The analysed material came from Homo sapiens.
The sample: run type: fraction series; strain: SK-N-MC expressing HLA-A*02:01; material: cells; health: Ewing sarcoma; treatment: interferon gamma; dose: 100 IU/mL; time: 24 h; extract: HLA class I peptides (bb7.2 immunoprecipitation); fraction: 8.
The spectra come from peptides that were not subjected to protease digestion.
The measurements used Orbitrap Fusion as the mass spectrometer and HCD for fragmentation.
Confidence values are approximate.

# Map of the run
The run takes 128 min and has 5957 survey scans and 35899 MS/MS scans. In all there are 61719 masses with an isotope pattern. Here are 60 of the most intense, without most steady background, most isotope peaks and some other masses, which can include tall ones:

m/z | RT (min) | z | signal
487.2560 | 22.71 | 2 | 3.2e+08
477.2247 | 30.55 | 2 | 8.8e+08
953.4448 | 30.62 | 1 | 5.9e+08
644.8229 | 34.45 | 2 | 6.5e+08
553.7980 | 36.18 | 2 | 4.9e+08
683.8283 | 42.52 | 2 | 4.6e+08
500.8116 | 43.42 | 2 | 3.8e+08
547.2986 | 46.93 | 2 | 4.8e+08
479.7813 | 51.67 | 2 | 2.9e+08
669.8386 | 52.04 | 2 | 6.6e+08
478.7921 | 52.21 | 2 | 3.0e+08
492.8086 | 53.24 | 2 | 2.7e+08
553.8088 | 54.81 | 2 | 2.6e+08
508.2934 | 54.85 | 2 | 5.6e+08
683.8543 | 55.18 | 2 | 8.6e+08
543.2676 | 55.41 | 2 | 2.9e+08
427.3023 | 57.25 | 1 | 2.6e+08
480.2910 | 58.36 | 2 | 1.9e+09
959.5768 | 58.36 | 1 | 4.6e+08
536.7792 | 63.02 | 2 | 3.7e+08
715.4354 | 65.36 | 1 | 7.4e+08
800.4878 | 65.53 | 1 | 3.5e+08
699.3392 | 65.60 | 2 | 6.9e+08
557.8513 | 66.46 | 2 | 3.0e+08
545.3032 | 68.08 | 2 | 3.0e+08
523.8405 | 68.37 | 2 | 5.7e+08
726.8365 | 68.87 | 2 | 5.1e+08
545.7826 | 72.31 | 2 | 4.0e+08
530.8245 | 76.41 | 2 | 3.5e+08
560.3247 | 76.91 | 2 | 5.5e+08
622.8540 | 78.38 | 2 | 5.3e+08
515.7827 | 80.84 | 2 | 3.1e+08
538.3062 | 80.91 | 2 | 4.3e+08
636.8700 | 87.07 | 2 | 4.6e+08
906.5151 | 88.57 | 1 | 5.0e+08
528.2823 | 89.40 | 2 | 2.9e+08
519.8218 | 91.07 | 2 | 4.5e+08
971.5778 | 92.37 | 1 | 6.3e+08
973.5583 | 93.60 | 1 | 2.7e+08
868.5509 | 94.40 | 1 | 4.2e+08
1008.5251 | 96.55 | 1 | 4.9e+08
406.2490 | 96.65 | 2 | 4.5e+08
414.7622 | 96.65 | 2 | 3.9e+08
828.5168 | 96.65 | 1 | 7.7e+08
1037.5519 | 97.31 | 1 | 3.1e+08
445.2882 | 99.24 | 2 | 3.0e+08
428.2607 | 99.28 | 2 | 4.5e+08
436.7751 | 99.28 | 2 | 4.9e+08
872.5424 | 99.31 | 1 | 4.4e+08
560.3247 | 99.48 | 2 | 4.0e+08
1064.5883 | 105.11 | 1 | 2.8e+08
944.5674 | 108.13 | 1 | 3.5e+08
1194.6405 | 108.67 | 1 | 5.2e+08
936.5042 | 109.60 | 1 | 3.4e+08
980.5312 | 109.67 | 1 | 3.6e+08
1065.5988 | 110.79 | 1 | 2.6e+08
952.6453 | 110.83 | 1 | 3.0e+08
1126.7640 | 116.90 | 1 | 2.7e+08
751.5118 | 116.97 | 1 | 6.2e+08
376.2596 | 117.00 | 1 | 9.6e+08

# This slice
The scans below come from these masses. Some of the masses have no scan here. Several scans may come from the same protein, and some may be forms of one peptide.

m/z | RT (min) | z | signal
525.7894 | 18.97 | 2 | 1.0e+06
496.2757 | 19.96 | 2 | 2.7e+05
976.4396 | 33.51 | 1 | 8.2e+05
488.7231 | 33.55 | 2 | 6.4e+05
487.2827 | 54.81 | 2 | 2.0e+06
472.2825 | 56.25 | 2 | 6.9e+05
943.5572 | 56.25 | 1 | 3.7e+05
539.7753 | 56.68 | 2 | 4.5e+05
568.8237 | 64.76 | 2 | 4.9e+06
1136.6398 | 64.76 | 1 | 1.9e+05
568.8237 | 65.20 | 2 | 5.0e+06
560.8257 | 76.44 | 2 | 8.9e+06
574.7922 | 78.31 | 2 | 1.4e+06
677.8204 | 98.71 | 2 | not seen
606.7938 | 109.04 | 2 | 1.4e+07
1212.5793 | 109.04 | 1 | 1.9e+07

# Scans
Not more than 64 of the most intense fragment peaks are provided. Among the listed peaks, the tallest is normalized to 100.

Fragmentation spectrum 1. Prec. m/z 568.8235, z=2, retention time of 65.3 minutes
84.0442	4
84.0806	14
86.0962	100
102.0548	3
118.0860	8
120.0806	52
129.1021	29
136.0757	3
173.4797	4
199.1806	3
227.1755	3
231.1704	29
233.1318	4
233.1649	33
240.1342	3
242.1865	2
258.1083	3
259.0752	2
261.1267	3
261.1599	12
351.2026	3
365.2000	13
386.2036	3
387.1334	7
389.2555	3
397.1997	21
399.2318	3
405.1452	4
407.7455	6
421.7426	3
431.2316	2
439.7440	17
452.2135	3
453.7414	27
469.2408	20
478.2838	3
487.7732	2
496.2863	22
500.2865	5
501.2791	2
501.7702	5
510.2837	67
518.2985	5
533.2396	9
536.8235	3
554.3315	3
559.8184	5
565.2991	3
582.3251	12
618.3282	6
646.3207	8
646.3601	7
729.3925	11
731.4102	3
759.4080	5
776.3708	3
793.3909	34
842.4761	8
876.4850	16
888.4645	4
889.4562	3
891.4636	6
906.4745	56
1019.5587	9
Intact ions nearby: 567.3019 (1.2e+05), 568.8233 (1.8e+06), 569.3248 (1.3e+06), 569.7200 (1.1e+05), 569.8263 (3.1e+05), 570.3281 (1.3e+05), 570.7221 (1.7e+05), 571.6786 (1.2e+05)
Fragment matches:
m/z 118.0860: y1 +V
m/z 231.1704: y2 +L
m/z 876.4850: y7
m/z 261.1599: b2 +FL
m/z 389.2555: b3 +K
m/z 518.2985: b4 +E
m/z 646.3601: b5 +Q
m/z 793.3909: b6 +M[Oxidation]
m/z 397.1997: b6++
m/z 906.4745: b7 +I
m/z 453.7414: b7++
m/z 1019.5587: b8 +L
m/z 510.2837: b8++
m/z 500.2865: b4-H2O
m/z 729.3925: b6-CH4SO
m/z 776.3708: b6-NH3
m/z 842.4761: b7-CH4SO
m/z 888.4645: b7-H2O
m/z 889.4562: b7-NH3
m/z 501.7702: b8-NH3++
m/z 233.1649: a2
m/z 536.8235: parent-CH4SO++
m/z 559.8184: parent-H2O++
m/z 199.1806: IL-CO internal
m/z 227.1755: IL internal
m/z 233.1318: M[Oxidation]I-CO internal
m/z 242.1865: LK internal
m/z 258.1083: EQ internal
m/z 261.1267: M[Oxidation]I internal
m/z 386.2036: KEQ internal
m/z 387.1334: EQM[Oxidation]-H2O internal
m/z 405.1452: EQM[Oxidation] internal
m/z 533.2396: KEQM[Oxidation] internal
m/z 84.0442: imm(E-H2O)
m/z 84.0806: imm(K-NH3)
m/z 86.0962: imm(L/I)
m/z 102.0548: imm(E)
m/z 120.0806: imm(F)
Assignment: FLKEQM[Oxidation]ILV (99%)
Source protein: Conserved oligomeric Golgi complex subunit 7 (COG7, P83436)

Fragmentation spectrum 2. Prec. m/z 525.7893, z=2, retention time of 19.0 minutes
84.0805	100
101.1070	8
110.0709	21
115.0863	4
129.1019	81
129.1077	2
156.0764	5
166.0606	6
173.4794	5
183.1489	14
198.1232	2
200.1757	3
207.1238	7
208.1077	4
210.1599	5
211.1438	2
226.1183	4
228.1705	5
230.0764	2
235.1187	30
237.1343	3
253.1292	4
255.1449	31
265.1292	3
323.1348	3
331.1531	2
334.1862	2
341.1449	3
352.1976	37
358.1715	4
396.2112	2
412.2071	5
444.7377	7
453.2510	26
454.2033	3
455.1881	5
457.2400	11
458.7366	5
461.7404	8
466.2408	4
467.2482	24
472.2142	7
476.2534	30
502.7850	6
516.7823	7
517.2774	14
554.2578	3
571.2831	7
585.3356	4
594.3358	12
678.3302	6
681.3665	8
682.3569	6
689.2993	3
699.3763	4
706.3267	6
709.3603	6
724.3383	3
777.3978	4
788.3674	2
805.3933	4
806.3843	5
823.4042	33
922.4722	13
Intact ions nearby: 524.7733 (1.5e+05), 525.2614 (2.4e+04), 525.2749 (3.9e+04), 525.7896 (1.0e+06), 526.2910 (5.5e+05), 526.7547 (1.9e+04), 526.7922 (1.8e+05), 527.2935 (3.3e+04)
Fragment matches:
m/z 255.1449: y2 +HV
m/z 352.1976: y3 +P
m/z 466.2408: y4 +N
m/z 594.3358: y5 +K
m/z 709.3603: y6 +D
m/z 823.4042: y7 +N
m/z 412.2071: y7++
m/z 922.4722: y8 +V
m/z 461.7404: y8++
m/z 228.1705: b2 +KV
m/z 457.2400: b4 +ND
m/z 585.3356: b5 +K
m/z 699.3763: b6 +N
m/z 467.2482: b8++ +PH
m/z 237.1343: y2-H2O
m/z 334.1862: y3-H2O
m/z 805.3933: y7-H2O
m/z 806.3843: y7-NH3
m/z 210.1599: b2-H2O
m/z 211.1438: b2-NH3
m/z 681.3665: b6-H2O
m/z 682.3569: b6-NH3
m/z 458.7366: b8-NH3++
m/z 101.1070: a1
m/z 200.1757: a2
m/z 516.7823: parent-H2O++
m/z 517.2774: parent-NH3++
m/z 207.1238: PH-CO internal
m/z 230.0764: ND internal
m/z 235.1187: PH internal
m/z 358.1715: NDK internal
m/z 472.2142: NDKN internal
m/z 84.0805: imm(K-NH3)
m/z 110.0709: imm(H)
Assignment: KVNDKNPHV (99%)
Source protein: Hepatocyte growth factor-regulated tyrosine kinase substrate (HGS, O14964)

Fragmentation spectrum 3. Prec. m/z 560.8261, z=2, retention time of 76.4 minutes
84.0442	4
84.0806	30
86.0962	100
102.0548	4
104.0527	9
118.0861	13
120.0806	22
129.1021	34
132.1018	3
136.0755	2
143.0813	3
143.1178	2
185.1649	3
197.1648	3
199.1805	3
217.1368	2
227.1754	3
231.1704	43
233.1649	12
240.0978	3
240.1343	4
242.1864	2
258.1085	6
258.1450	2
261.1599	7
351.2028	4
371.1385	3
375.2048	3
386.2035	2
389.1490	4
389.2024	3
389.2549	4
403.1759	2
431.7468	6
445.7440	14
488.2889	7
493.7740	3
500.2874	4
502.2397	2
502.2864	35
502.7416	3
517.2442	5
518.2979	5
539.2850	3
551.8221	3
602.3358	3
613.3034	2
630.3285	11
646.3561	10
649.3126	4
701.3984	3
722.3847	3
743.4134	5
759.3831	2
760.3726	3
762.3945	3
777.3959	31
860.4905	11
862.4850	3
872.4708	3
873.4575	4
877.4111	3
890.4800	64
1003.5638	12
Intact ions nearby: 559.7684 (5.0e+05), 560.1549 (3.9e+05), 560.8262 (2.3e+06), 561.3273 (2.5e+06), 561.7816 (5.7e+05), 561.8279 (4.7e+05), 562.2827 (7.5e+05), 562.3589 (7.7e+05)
Compared with scan 1, this peptide measures about 15.99 Da lighter. The peaks in common include scan 1's b2, b3, b4, b5, y1 and y2. Shifted by that mass, divided by the ion's charge: that scan's b6 to 777.3959, b6++ to 389.2024, b7 to 890.4800, b7++ to 445.7440, b8 to 1003.5638.
Fragment matches:
m/z 118.0861: y1 +V
m/z 231.1704: y2 +L
m/z 860.4905: y7
m/z 261.1599: b2 +FL
m/z 389.2549: b3 +K
m/z 518.2979: b4 +E
m/z 646.3561: b5 +Q
m/z 777.3959: b6 +M
m/z 389.2024: b6++
m/z 890.4800: b7 +I
m/z 445.7440: b7++
m/z 1003.5638: b8 +L
m/z 502.2864: b8++
m/z 500.2874: b4-H2O
m/z 759.3831: b6-H2O
m/z 760.3726: b6-NH3
m/z 872.4708: b7-H2O
m/z 873.4575: b7-NH3
m/z 493.7740: b8-NH3++
m/z 233.1649: a2
m/z 862.4850: a7
m/z 551.8221: parent-H2O++
m/z 199.1805: IL-CO internal
m/z 227.1754: IL internal
m/z 240.0978: EQ-H2O internal
m/z 240.1343: KE-H2O internal
m/z 242.1864: LK internal
m/z 258.1085: EQ internal
m/z 258.1450: KE internal
m/z 371.1385: EQM-H2O internal
m/z 386.2035: KEQ internal
m/z 389.1490: EQM internal
m/z 517.2442: KEQM internal
m/z 84.0442: imm(E-H2O)
m/z 84.0806: imm(K-NH3)
m/z 86.0962: imm(L/I)
m/z 102.0548: imm(E)
m/z 104.0527: imm(M)
m/z 120.0806: imm(F)
Assignment: FLKEQMILV (99%)
Source protein: Conserved oligomeric Golgi complex subunit 7 (COG7, P83436)

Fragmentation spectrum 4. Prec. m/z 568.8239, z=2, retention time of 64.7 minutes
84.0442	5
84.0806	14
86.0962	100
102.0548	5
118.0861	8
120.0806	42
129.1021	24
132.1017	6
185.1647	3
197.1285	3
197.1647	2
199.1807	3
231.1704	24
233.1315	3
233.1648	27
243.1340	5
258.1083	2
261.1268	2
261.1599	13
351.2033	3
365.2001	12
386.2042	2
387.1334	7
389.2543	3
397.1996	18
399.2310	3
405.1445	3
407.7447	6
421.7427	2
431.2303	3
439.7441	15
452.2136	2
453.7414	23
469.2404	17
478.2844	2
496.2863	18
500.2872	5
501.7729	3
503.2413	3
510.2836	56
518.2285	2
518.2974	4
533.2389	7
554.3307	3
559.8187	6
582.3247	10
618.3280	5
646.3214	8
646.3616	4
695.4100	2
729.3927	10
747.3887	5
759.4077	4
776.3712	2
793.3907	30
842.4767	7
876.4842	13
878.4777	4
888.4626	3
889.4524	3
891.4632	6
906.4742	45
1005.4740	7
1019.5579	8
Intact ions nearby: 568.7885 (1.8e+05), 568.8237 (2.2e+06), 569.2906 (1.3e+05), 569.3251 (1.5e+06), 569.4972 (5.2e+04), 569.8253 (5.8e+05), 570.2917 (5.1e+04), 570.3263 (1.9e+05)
The same precursor as scan 1. Shared peaks include scan 1's b6++, b7, b7++, b8, b8++, y1, y2 and y7.
Fragment matches:
m/z 118.0861: y1 +V
m/z 231.1704: y2 +L
m/z 876.4842: y7
m/z 261.1599: b2 +FL
m/z 389.2543: b3 +K
m/z 518.2974: b4 +E
m/z 646.3616: b5 +Q
m/z 793.3907: b6 +M[Oxidation]
m/z 397.1996: b6++
m/z 906.4742: b7 +I
m/z 453.7414: b7++
m/z 1019.5579: b8 +L
m/z 510.2836: b8++
m/z 500.2872: b4-H2O
m/z 729.3927: b6-CH4SO
m/z 776.3712: b6-NH3
m/z 842.4767: b7-CH4SO
m/z 888.4626: b7-H2O
m/z 889.4524: b7-NH3
m/z 501.7729: b8-NH3++
m/z 233.1648: a2
m/z 878.4777: a7
m/z 559.8187: parent-H2O++
m/z 233.1315: M[Oxidation]I-CO internal
m/z 258.1083: EQ internal
m/z 261.1268: M[Oxidation]I internal
m/z 386.2042: KEQ internal
m/z 387.1334: EQM[Oxidation]-H2O internal
m/z 405.1445: EQM[Oxidation] internal
m/z 518.2285: EQM[Oxidation]I internal
m/z 533.2389: KEQM[Oxidation] internal
m/z 84.0442: imm(E-H2O)
m/z 84.0806: imm(K-NH3)
m/z 86.0962: imm(L/I)
m/z 102.0548: imm(E)
m/z 120.0806: imm(F)
Assignment: FLKEQM[Oxidation]ILV (99%)
Source protein: Conserved oligomeric Golgi complex subunit 7 (COG7, P83436)

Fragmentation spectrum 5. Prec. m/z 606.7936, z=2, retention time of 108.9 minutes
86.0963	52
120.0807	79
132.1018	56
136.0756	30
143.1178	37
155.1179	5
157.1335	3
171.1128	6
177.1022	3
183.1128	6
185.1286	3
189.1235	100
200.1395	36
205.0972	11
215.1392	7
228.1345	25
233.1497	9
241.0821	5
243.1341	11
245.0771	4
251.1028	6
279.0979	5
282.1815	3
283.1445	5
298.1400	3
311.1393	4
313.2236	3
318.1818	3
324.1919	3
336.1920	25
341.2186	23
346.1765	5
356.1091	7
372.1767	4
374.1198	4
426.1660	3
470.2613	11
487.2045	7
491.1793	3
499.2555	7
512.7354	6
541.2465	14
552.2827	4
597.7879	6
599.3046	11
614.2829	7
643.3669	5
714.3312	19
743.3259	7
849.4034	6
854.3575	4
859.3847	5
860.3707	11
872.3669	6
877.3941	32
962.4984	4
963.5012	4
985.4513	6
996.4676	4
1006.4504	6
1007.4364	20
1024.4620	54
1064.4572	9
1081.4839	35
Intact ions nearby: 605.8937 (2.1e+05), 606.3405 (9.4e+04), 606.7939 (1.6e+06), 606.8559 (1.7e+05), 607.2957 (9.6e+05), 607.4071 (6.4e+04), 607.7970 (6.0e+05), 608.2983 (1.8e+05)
Fragment matches:
m/z 132.1018: y1 +L
m/z 189.1235: y2 +G
m/z 336.1920: y3 +F
m/z 499.2555: y4 +Y
m/z 614.2829: y5 +D
m/z 743.3259: y6 +E
m/z 872.3669: y7 +E
m/z 985.4513: y8 +L
m/z 228.1345: b2 +NL
m/z 341.2186: b3 +L
m/z 470.2613: b4 +E
m/z 599.3046: b5 +E
m/z 714.3312: b6 +D
m/z 877.3941: b7 +Y
m/z 1024.4620: b8 +F
m/z 1081.4839: b9 +G
m/z 171.1128: y2-H2O
m/z 318.1818: y3-H2O
m/z 854.3575: y7-H2O
m/z 324.1919: b3-NH3
m/z 859.3847: b7-H2O
m/z 860.3707: b7-NH3
m/z 1006.4504: b8-H2O
m/z 1007.4364: b8-NH3
m/z 1064.4572: b9-NH3
m/z 200.1395: a2
m/z 313.2236: a3
m/z 849.4034: a7
m/z 996.4676: a8
m/z 597.7879: parent-H2O++
m/z 177.1022: FG-CO internal
m/z 205.0972: FG internal
m/z 215.1392: LE-CO internal
m/z 243.1341: LE internal
m/z 245.0771: ED internal
m/z 251.1028: DY-CO internal
m/z 279.0979: DY internal
m/z 283.1445: YF-CO internal
m/z 311.1393: YF internal
m/z 356.1091: EED-H2O internal
m/z 372.1767: LEE internal
m/z 374.1198: EED internal
m/z 426.1660: DYF internal
m/z 487.2045: LEED internal
m/z 86.0963: imm(L/I)
m/z 120.0807: imm(F)
m/z 136.0756: imm(Y)
Assignment: NLLEEDYFGL (99%)
Source protein: Protein 4.1 (EPB41, P11171)

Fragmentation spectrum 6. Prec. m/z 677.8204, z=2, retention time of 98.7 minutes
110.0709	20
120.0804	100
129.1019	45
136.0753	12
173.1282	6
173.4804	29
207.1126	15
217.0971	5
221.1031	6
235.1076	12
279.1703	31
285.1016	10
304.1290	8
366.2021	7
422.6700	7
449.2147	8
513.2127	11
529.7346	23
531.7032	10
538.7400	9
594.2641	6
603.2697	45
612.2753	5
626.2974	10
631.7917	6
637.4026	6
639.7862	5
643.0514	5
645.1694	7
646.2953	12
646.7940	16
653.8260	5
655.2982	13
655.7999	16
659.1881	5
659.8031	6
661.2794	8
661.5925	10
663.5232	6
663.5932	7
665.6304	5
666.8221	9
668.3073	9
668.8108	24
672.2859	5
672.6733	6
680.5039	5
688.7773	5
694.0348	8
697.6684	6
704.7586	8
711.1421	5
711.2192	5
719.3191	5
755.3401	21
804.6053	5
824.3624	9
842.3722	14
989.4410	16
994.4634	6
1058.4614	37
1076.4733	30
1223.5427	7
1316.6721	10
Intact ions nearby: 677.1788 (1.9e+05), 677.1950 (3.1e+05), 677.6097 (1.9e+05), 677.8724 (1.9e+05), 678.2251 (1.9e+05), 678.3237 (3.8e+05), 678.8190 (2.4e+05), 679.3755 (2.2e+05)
Fragment matches:
m/z 279.1703: y2 +FL
m/z 366.2021: y3 +S
m/z 285.1016: b2 +HM[Oxidation]
m/z 513.2127: b4 +LD
m/z 626.2974: b5 +I
m/z 755.3401: b6 +E
m/z 842.3722: b7 +S
m/z 989.4410: b8 +F
m/z 1076.4733: b9 +S
m/z 538.7400: b9++
m/z 1223.5427: b10 +F
m/z 612.2753: b10++
m/z 221.1031: b2-CH4SO
m/z 449.2147: b4-CH4SO
m/z 824.3624: b7-H2O
m/z 1058.4614: b9-H2O
m/z 529.7346: b9-H2O++
m/z 603.2697: b10-H2O++
m/z 668.8108: parent-H2O++
m/z 207.1126: SF-CO internal
m/z 217.0971: SF-H2O internal
m/z 235.1076: SF internal
m/z 110.0709: imm(H)
m/z 120.0804: imm(F)
Assignment: HM[Oxidation]LDIESFSFL (99%)
Source protein: RuvB-like 2 (RUVBL2, Q9Y230)

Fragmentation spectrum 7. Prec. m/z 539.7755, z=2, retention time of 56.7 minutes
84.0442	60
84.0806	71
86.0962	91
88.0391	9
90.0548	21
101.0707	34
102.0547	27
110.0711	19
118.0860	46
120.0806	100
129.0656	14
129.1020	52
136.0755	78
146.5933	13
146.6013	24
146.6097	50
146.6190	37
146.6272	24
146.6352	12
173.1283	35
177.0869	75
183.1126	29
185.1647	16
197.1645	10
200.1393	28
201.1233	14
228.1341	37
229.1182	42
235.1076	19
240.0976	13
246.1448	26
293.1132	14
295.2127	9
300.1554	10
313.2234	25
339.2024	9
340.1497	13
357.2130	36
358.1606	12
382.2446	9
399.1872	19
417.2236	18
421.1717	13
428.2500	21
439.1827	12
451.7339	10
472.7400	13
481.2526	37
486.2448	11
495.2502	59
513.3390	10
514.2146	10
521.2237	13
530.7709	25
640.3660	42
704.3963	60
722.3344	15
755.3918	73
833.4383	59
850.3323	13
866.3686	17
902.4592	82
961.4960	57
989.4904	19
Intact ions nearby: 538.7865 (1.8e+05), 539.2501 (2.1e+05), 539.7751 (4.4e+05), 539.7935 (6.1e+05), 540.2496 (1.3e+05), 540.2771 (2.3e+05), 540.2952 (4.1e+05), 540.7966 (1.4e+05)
Fragment matches:
m/z 90.0548: y1 +A
m/z 177.0869: y2 +S
m/z 439.1827: y4 +DF
m/z 722.3344: y7 +PSV
m/z 357.2130: b3 +KLD
m/z 640.3660: b6 +PSV
m/z 755.3918: b7 +D
m/z 902.4592: b8 +F
m/z 451.7339: b8++
m/z 989.4904: b9 +S
m/z 495.2502: b9++
m/z 421.1717: y4-H2O
m/z 339.2024: b3-H2O
m/z 486.2448: b9-H2O++
m/z 961.4960: a9
m/z 530.7709: parent-H2O++
m/z 399.1872: DPSV internal
m/z 84.0806: imm(K-NH3)
m/z 86.0962: imm(L/I)
m/z 88.0391: imm(D)
m/z 120.0806: imm(F)
Assignment: KLDPSVDFSA (99%)
Source protein: E3 ubiquitin-protein ligase RNF213 (RNF213, Q63HN8)

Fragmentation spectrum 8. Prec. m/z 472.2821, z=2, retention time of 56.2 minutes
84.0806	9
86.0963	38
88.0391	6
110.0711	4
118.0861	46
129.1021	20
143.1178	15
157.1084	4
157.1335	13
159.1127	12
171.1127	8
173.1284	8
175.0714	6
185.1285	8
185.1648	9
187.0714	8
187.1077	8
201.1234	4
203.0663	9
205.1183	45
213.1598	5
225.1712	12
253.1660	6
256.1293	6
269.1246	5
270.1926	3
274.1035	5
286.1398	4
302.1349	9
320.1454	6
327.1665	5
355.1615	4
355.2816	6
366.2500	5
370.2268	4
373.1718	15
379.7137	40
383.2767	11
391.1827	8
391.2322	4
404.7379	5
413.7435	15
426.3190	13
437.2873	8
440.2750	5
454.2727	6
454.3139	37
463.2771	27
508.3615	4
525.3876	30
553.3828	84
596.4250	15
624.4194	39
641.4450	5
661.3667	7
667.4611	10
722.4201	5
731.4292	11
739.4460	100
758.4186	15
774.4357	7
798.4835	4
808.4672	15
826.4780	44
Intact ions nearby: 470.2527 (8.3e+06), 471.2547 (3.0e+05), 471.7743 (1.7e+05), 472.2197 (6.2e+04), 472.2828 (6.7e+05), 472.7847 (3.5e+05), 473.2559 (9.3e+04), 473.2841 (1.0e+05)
Fragment matches:
m/z 118.0861: y1 +V
m/z 205.1183: y2 +S
m/z 320.1454: y3 +D
m/z 391.1827: y4 +A
m/z 270.1926: b2 +RL
m/z 383.2767: b3 +I
m/z 454.3139: b4 +A
m/z 553.3828: b5 +V
m/z 624.4194: b6 +A
m/z 739.4460: b7 +D
m/z 370.2268: b7++
m/z 826.4780: b8 +S
m/z 413.7435: b8++
m/z 187.1077: y2-H2O
m/z 302.1349: y3-H2O
m/z 373.1718: y4-H2O
m/z 253.1660: b2-NH3
m/z 366.2500: b3-NH3
m/z 437.2873: b4-NH3
m/z 722.4201: b7-NH3
m/z 808.4672: b8-H2O
m/z 404.7379: b8-H2O++
m/z 355.2816: a3
m/z 426.3190: a4
m/z 525.3876: a5
m/z 596.4250: a6
m/z 798.4835: a8
m/z 463.2771: parent-H2O++
m/z 143.1178: AV-CO internal
m/z 157.1335: IA-CO internal
m/z 171.1127: AV internal
m/z 175.0714: DS-CO internal
m/z 185.1285: IA internal
m/z 187.0714: AD internal
m/z 203.0663: DS internal
m/z 274.1035: ADS internal
m/z 286.1398: VAD internal
m/z 86.0963: imm(L/I)
m/z 88.0391: imm(D)
Assignment: RLIAVADSV (99%)
Source protein: E3 ubiquitin-protein ligase RNF213 (RNF213, Q63HN8)

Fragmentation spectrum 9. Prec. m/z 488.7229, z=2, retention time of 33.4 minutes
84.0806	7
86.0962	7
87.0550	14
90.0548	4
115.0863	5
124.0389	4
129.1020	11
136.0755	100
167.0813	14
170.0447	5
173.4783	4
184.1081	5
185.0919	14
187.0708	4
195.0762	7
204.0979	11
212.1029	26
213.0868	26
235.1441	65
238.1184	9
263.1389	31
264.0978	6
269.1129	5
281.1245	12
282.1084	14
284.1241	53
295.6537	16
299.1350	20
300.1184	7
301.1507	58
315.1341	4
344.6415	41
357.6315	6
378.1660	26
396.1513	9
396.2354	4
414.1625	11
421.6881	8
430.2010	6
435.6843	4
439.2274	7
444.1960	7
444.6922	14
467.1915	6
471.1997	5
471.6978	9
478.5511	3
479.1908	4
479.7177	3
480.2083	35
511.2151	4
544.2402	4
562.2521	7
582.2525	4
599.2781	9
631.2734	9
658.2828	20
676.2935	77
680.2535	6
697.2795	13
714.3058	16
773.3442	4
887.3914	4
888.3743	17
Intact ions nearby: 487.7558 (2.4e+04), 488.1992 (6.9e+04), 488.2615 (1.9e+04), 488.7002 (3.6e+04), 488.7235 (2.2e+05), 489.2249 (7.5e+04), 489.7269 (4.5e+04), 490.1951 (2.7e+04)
Fragment matches:
m/z 90.0548: y1 +A
m/z 204.0979: y2 +N
m/z 301.1507: y3 +P
m/z 599.2781: y6 +PSN
m/z 714.3058: y7 +D
m/z 263.1389: b2 +YV
m/z 378.1660: b3 +D
m/z 562.2521: b5 +PS
m/z 676.2935: b6 +N
m/z 773.3442: b7 +P
m/z 887.3914: b8 +N
m/z 187.0708: y2-NH3
m/z 284.1241: y3-NH3
m/z 582.2525: y6-NH3
m/z 697.2795: y7-NH3
m/z 544.2402: b5-H2O
m/z 658.2828: b6-H2O
m/z 235.1441: a2
m/z 479.7177: parent-H2O++
m/z 480.2083: parent-NH3++
m/z 167.0813: PS-H2O internal
m/z 184.1081: NP-CO internal
m/z 185.0919: PS internal
m/z 212.1029: NP internal
m/z 213.0868: DP internal
m/z 281.1245: PSN-H2O internal
m/z 282.1084: DPS-H2O internal
m/z 299.1350: PSN internal
m/z 300.1184: DPS internal
m/z 414.1625: DPSN internal
m/z 87.0550: imm(N)
m/z 136.0755: imm(Y)
Assignment: YVDPSNPNA (99%)
Source protein: Histone-lysine N-methyltransferase SETD2 (SETD2, Q9BYW2)

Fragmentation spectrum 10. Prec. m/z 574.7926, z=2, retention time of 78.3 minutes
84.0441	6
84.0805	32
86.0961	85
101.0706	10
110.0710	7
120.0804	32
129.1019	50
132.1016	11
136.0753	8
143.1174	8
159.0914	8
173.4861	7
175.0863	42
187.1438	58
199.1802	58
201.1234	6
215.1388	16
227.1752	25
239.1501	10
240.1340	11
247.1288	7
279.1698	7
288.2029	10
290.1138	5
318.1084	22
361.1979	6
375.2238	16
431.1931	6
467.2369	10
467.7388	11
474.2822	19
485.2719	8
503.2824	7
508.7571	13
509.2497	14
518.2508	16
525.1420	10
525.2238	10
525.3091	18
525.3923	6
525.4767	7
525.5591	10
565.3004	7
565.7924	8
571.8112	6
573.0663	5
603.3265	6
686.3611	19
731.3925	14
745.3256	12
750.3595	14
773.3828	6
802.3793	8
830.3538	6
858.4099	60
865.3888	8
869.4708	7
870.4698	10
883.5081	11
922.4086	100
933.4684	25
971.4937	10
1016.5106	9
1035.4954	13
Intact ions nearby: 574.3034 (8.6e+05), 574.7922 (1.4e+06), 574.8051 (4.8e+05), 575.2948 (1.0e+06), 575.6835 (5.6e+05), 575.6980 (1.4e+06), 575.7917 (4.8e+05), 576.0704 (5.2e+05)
Fragment matches:
m/z 132.1016: y1 +L
m/z 288.2029: y2 +R
m/z 474.2822: y3 +W
m/z 603.3265: y4 +E
m/z 750.3595: y5 +M[Oxidation]
m/z 865.3888: y6 +D
m/z 922.4086: y7 +G
m/z 1035.4954: y8 +L
m/z 518.2508: y8++
m/z 227.1752: b2 +LL
m/z 509.2497: b8++
m/z 686.3611: y5-CH4SO
m/z 858.4099: y7-CH4SO
m/z 971.4937: y8-CH4SO
m/z 199.1802: a2
m/z 565.7924: parent-H2O++
m/z 84.0441: imm(E-H2O)
m/z 86.0961: imm(L/I)
m/z 159.0914: imm(W)
Assignment: LLGDM[Oxidation]EWRL (99%)
Source protein: E3 ubiquitin-protein ligase RNF213 (RNF213, Q63HN8)

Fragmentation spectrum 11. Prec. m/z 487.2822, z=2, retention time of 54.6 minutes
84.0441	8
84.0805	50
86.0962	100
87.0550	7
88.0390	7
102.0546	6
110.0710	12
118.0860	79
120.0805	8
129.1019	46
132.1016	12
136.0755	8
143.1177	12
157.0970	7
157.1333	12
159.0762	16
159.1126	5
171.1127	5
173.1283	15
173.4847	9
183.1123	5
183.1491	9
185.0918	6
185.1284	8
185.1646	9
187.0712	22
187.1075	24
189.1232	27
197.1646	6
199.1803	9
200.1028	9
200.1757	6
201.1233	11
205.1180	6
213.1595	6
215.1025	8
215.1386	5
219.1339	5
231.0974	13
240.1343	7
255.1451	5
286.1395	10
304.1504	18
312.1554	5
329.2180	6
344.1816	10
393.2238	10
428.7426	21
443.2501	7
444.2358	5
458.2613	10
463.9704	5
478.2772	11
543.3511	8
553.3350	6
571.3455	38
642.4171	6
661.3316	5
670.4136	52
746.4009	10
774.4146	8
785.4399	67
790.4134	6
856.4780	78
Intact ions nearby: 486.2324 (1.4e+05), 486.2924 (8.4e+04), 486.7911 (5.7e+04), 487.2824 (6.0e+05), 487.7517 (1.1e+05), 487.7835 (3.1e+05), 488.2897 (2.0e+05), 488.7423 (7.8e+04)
Fragment matches:
m/z 118.0860: y1 +V
m/z 189.1232: y2 +A
m/z 304.1504: y3 +D
m/z 329.2180: b3 +KVT
m/z 458.2613: b4 +E
m/z 571.3455: b5 +L
m/z 670.4136: b6 +V
m/z 785.4399: b7 +D
m/z 393.2238: b7++
m/z 856.4780: b8 +A
m/z 428.7426: b8++
m/z 171.1127: y2-H2O
m/z 286.1395: y3-H2O
m/z 553.3350: b5-H2O
m/z 200.1757: a2
m/z 543.3511: a5
m/z 642.4171: a6
m/z 478.2772: parent-H2O++
m/z 159.0762: DA-CO internal
m/z 173.1283: VT-CO internal
m/z 183.1123: VT-H2O internal
m/z 185.1646: LV-CO internal
m/z 187.0712: DA internal
m/z 187.1075: VD-CO internal
m/z 201.1233: VT internal
m/z 213.1595: LV internal
m/z 215.1025: VD internal
m/z 231.0974: TE internal
m/z 344.1816: TEL internal
m/z 443.2501: VTEL internal
m/z 84.0441: imm(E-H2O)
m/z 84.0805: imm(K-NH3)
m/z 86.0962: imm(L/I)
m/z 88.0390: imm(D)
m/z 102.0546: imm(E)
Assignment: KVTELVDAV (99%)
Source protein: Conserved oligomeric Golgi complex subunit 7 (COG7, P83436)

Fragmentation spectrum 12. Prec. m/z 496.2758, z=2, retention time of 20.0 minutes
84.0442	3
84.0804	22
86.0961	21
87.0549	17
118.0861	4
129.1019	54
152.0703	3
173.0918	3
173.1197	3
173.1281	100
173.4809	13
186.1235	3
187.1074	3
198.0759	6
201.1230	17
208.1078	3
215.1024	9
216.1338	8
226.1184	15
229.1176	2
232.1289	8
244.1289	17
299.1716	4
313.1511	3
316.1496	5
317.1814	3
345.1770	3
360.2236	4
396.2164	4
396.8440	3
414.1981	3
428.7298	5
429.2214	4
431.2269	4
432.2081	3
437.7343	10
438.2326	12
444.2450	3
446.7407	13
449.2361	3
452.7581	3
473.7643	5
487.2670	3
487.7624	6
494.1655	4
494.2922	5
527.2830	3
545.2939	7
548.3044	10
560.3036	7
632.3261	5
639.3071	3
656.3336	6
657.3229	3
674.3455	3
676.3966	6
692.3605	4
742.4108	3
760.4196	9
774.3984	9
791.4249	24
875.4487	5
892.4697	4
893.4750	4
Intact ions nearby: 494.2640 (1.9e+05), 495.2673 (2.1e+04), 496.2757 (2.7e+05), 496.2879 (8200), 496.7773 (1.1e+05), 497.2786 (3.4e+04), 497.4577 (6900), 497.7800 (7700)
Fragment matches:
m/z 118.0861: y1 +V
m/z 232.1289: y2 +N
m/z 360.2236: y3 +K
m/z 548.3044: y5 +TS
m/z 676.3966: y6 +K
m/z 791.4249: y7 +D
m/z 396.2164: y7++
m/z 452.7581: y8++ +L
m/z 201.1230: b2 +SL
m/z 316.1496: b3 +D
m/z 444.2450: b4 +K
m/z 545.2939: b5 +T
m/z 632.3261: b6 +S
m/z 760.4196: b7 +K
m/z 437.7343: b8++ +N
m/z 215.1024: y2-NH3
m/z 774.3984: y7-NH3
m/z 527.2830: b5-H2O
m/z 742.4108: b7-H2O
m/z 428.7298: b8-H2O++
m/z 429.2214: b8-NH3++
m/z 173.1281: a2
m/z 487.2670: parent-H2O++
m/z 487.7624: parent-NH3++
m/z 216.1338: SK internal
m/z 229.1176: LD internal
m/z 244.1289: DK internal
m/z 299.1716: KTS-H2O internal
m/z 317.1814: KTS internal
m/z 345.1770: DKT internal
m/z 431.2269: TSKN internal
m/z 432.2081: DKTS internal
m/z 84.0804: imm(K-NH3)
m/z 86.0961: imm(L/I)
m/z 87.0549: imm(N)
m/z 438.2326: b8++ isotope
Assignment: SLDKTSKNV (99%)
Source protein: Iron-sulfur cluster assembly enzyme ISCU (ISCU, Q9H1K1)

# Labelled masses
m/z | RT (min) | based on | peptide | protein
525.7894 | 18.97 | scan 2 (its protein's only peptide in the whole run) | KVNDKNPHV | HGS (rests on one peptide)
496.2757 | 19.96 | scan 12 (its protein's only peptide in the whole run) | SLDKTSKNV | ISCU (rests on one peptide)
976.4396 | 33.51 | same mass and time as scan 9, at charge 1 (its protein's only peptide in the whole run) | YVDPSNPNA | SETD2 (rests on one peptide)
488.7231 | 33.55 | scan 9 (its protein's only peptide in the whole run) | YVDPSNPNA | SETD2 (rests on one peptide)
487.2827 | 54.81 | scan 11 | KVTELVDAV | COG7
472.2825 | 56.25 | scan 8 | RLIAVADSV | RNF213
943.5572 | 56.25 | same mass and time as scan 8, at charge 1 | RLIAVADSV | RNF213
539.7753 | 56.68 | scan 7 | KLDPSVDFSA | RNF213
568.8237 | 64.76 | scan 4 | FLKEQM[Oxidation]ILV | COG7
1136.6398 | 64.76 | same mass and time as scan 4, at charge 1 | FLKEQM[Oxidation]ILV | COG7
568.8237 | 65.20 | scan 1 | FLKEQM[Oxidation]ILV | COG7
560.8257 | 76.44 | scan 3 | FLKEQMILV | COG7
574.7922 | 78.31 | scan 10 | LLGDM[Oxidation]EWRL | RNF213
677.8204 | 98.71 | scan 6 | HM[Oxidation]LDIESFSFL | RUVBL2
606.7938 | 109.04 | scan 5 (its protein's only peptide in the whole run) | NLLEEDYFGL | EPB41 (rests on one peptide)
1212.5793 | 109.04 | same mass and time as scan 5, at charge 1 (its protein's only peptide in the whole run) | NLLEEDYFGL | EPB41 (rests on one peptide)

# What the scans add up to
- Scans 1, 3, 4 and 11: 2 peptides of Conserved oligomeric Golgi complex subunit 7 (COG7, P83436). These scans cover residues 82-90 and 343-351 of its 770 residues.
- Scans 7, 8 and 10: 3 peptides of E3 ubiquitin-protein ligase RNF213 (RNF213, Q63HN8). These scans cover residues 957-965, 1080-1088 and 1478-1487 of its 5207 residues.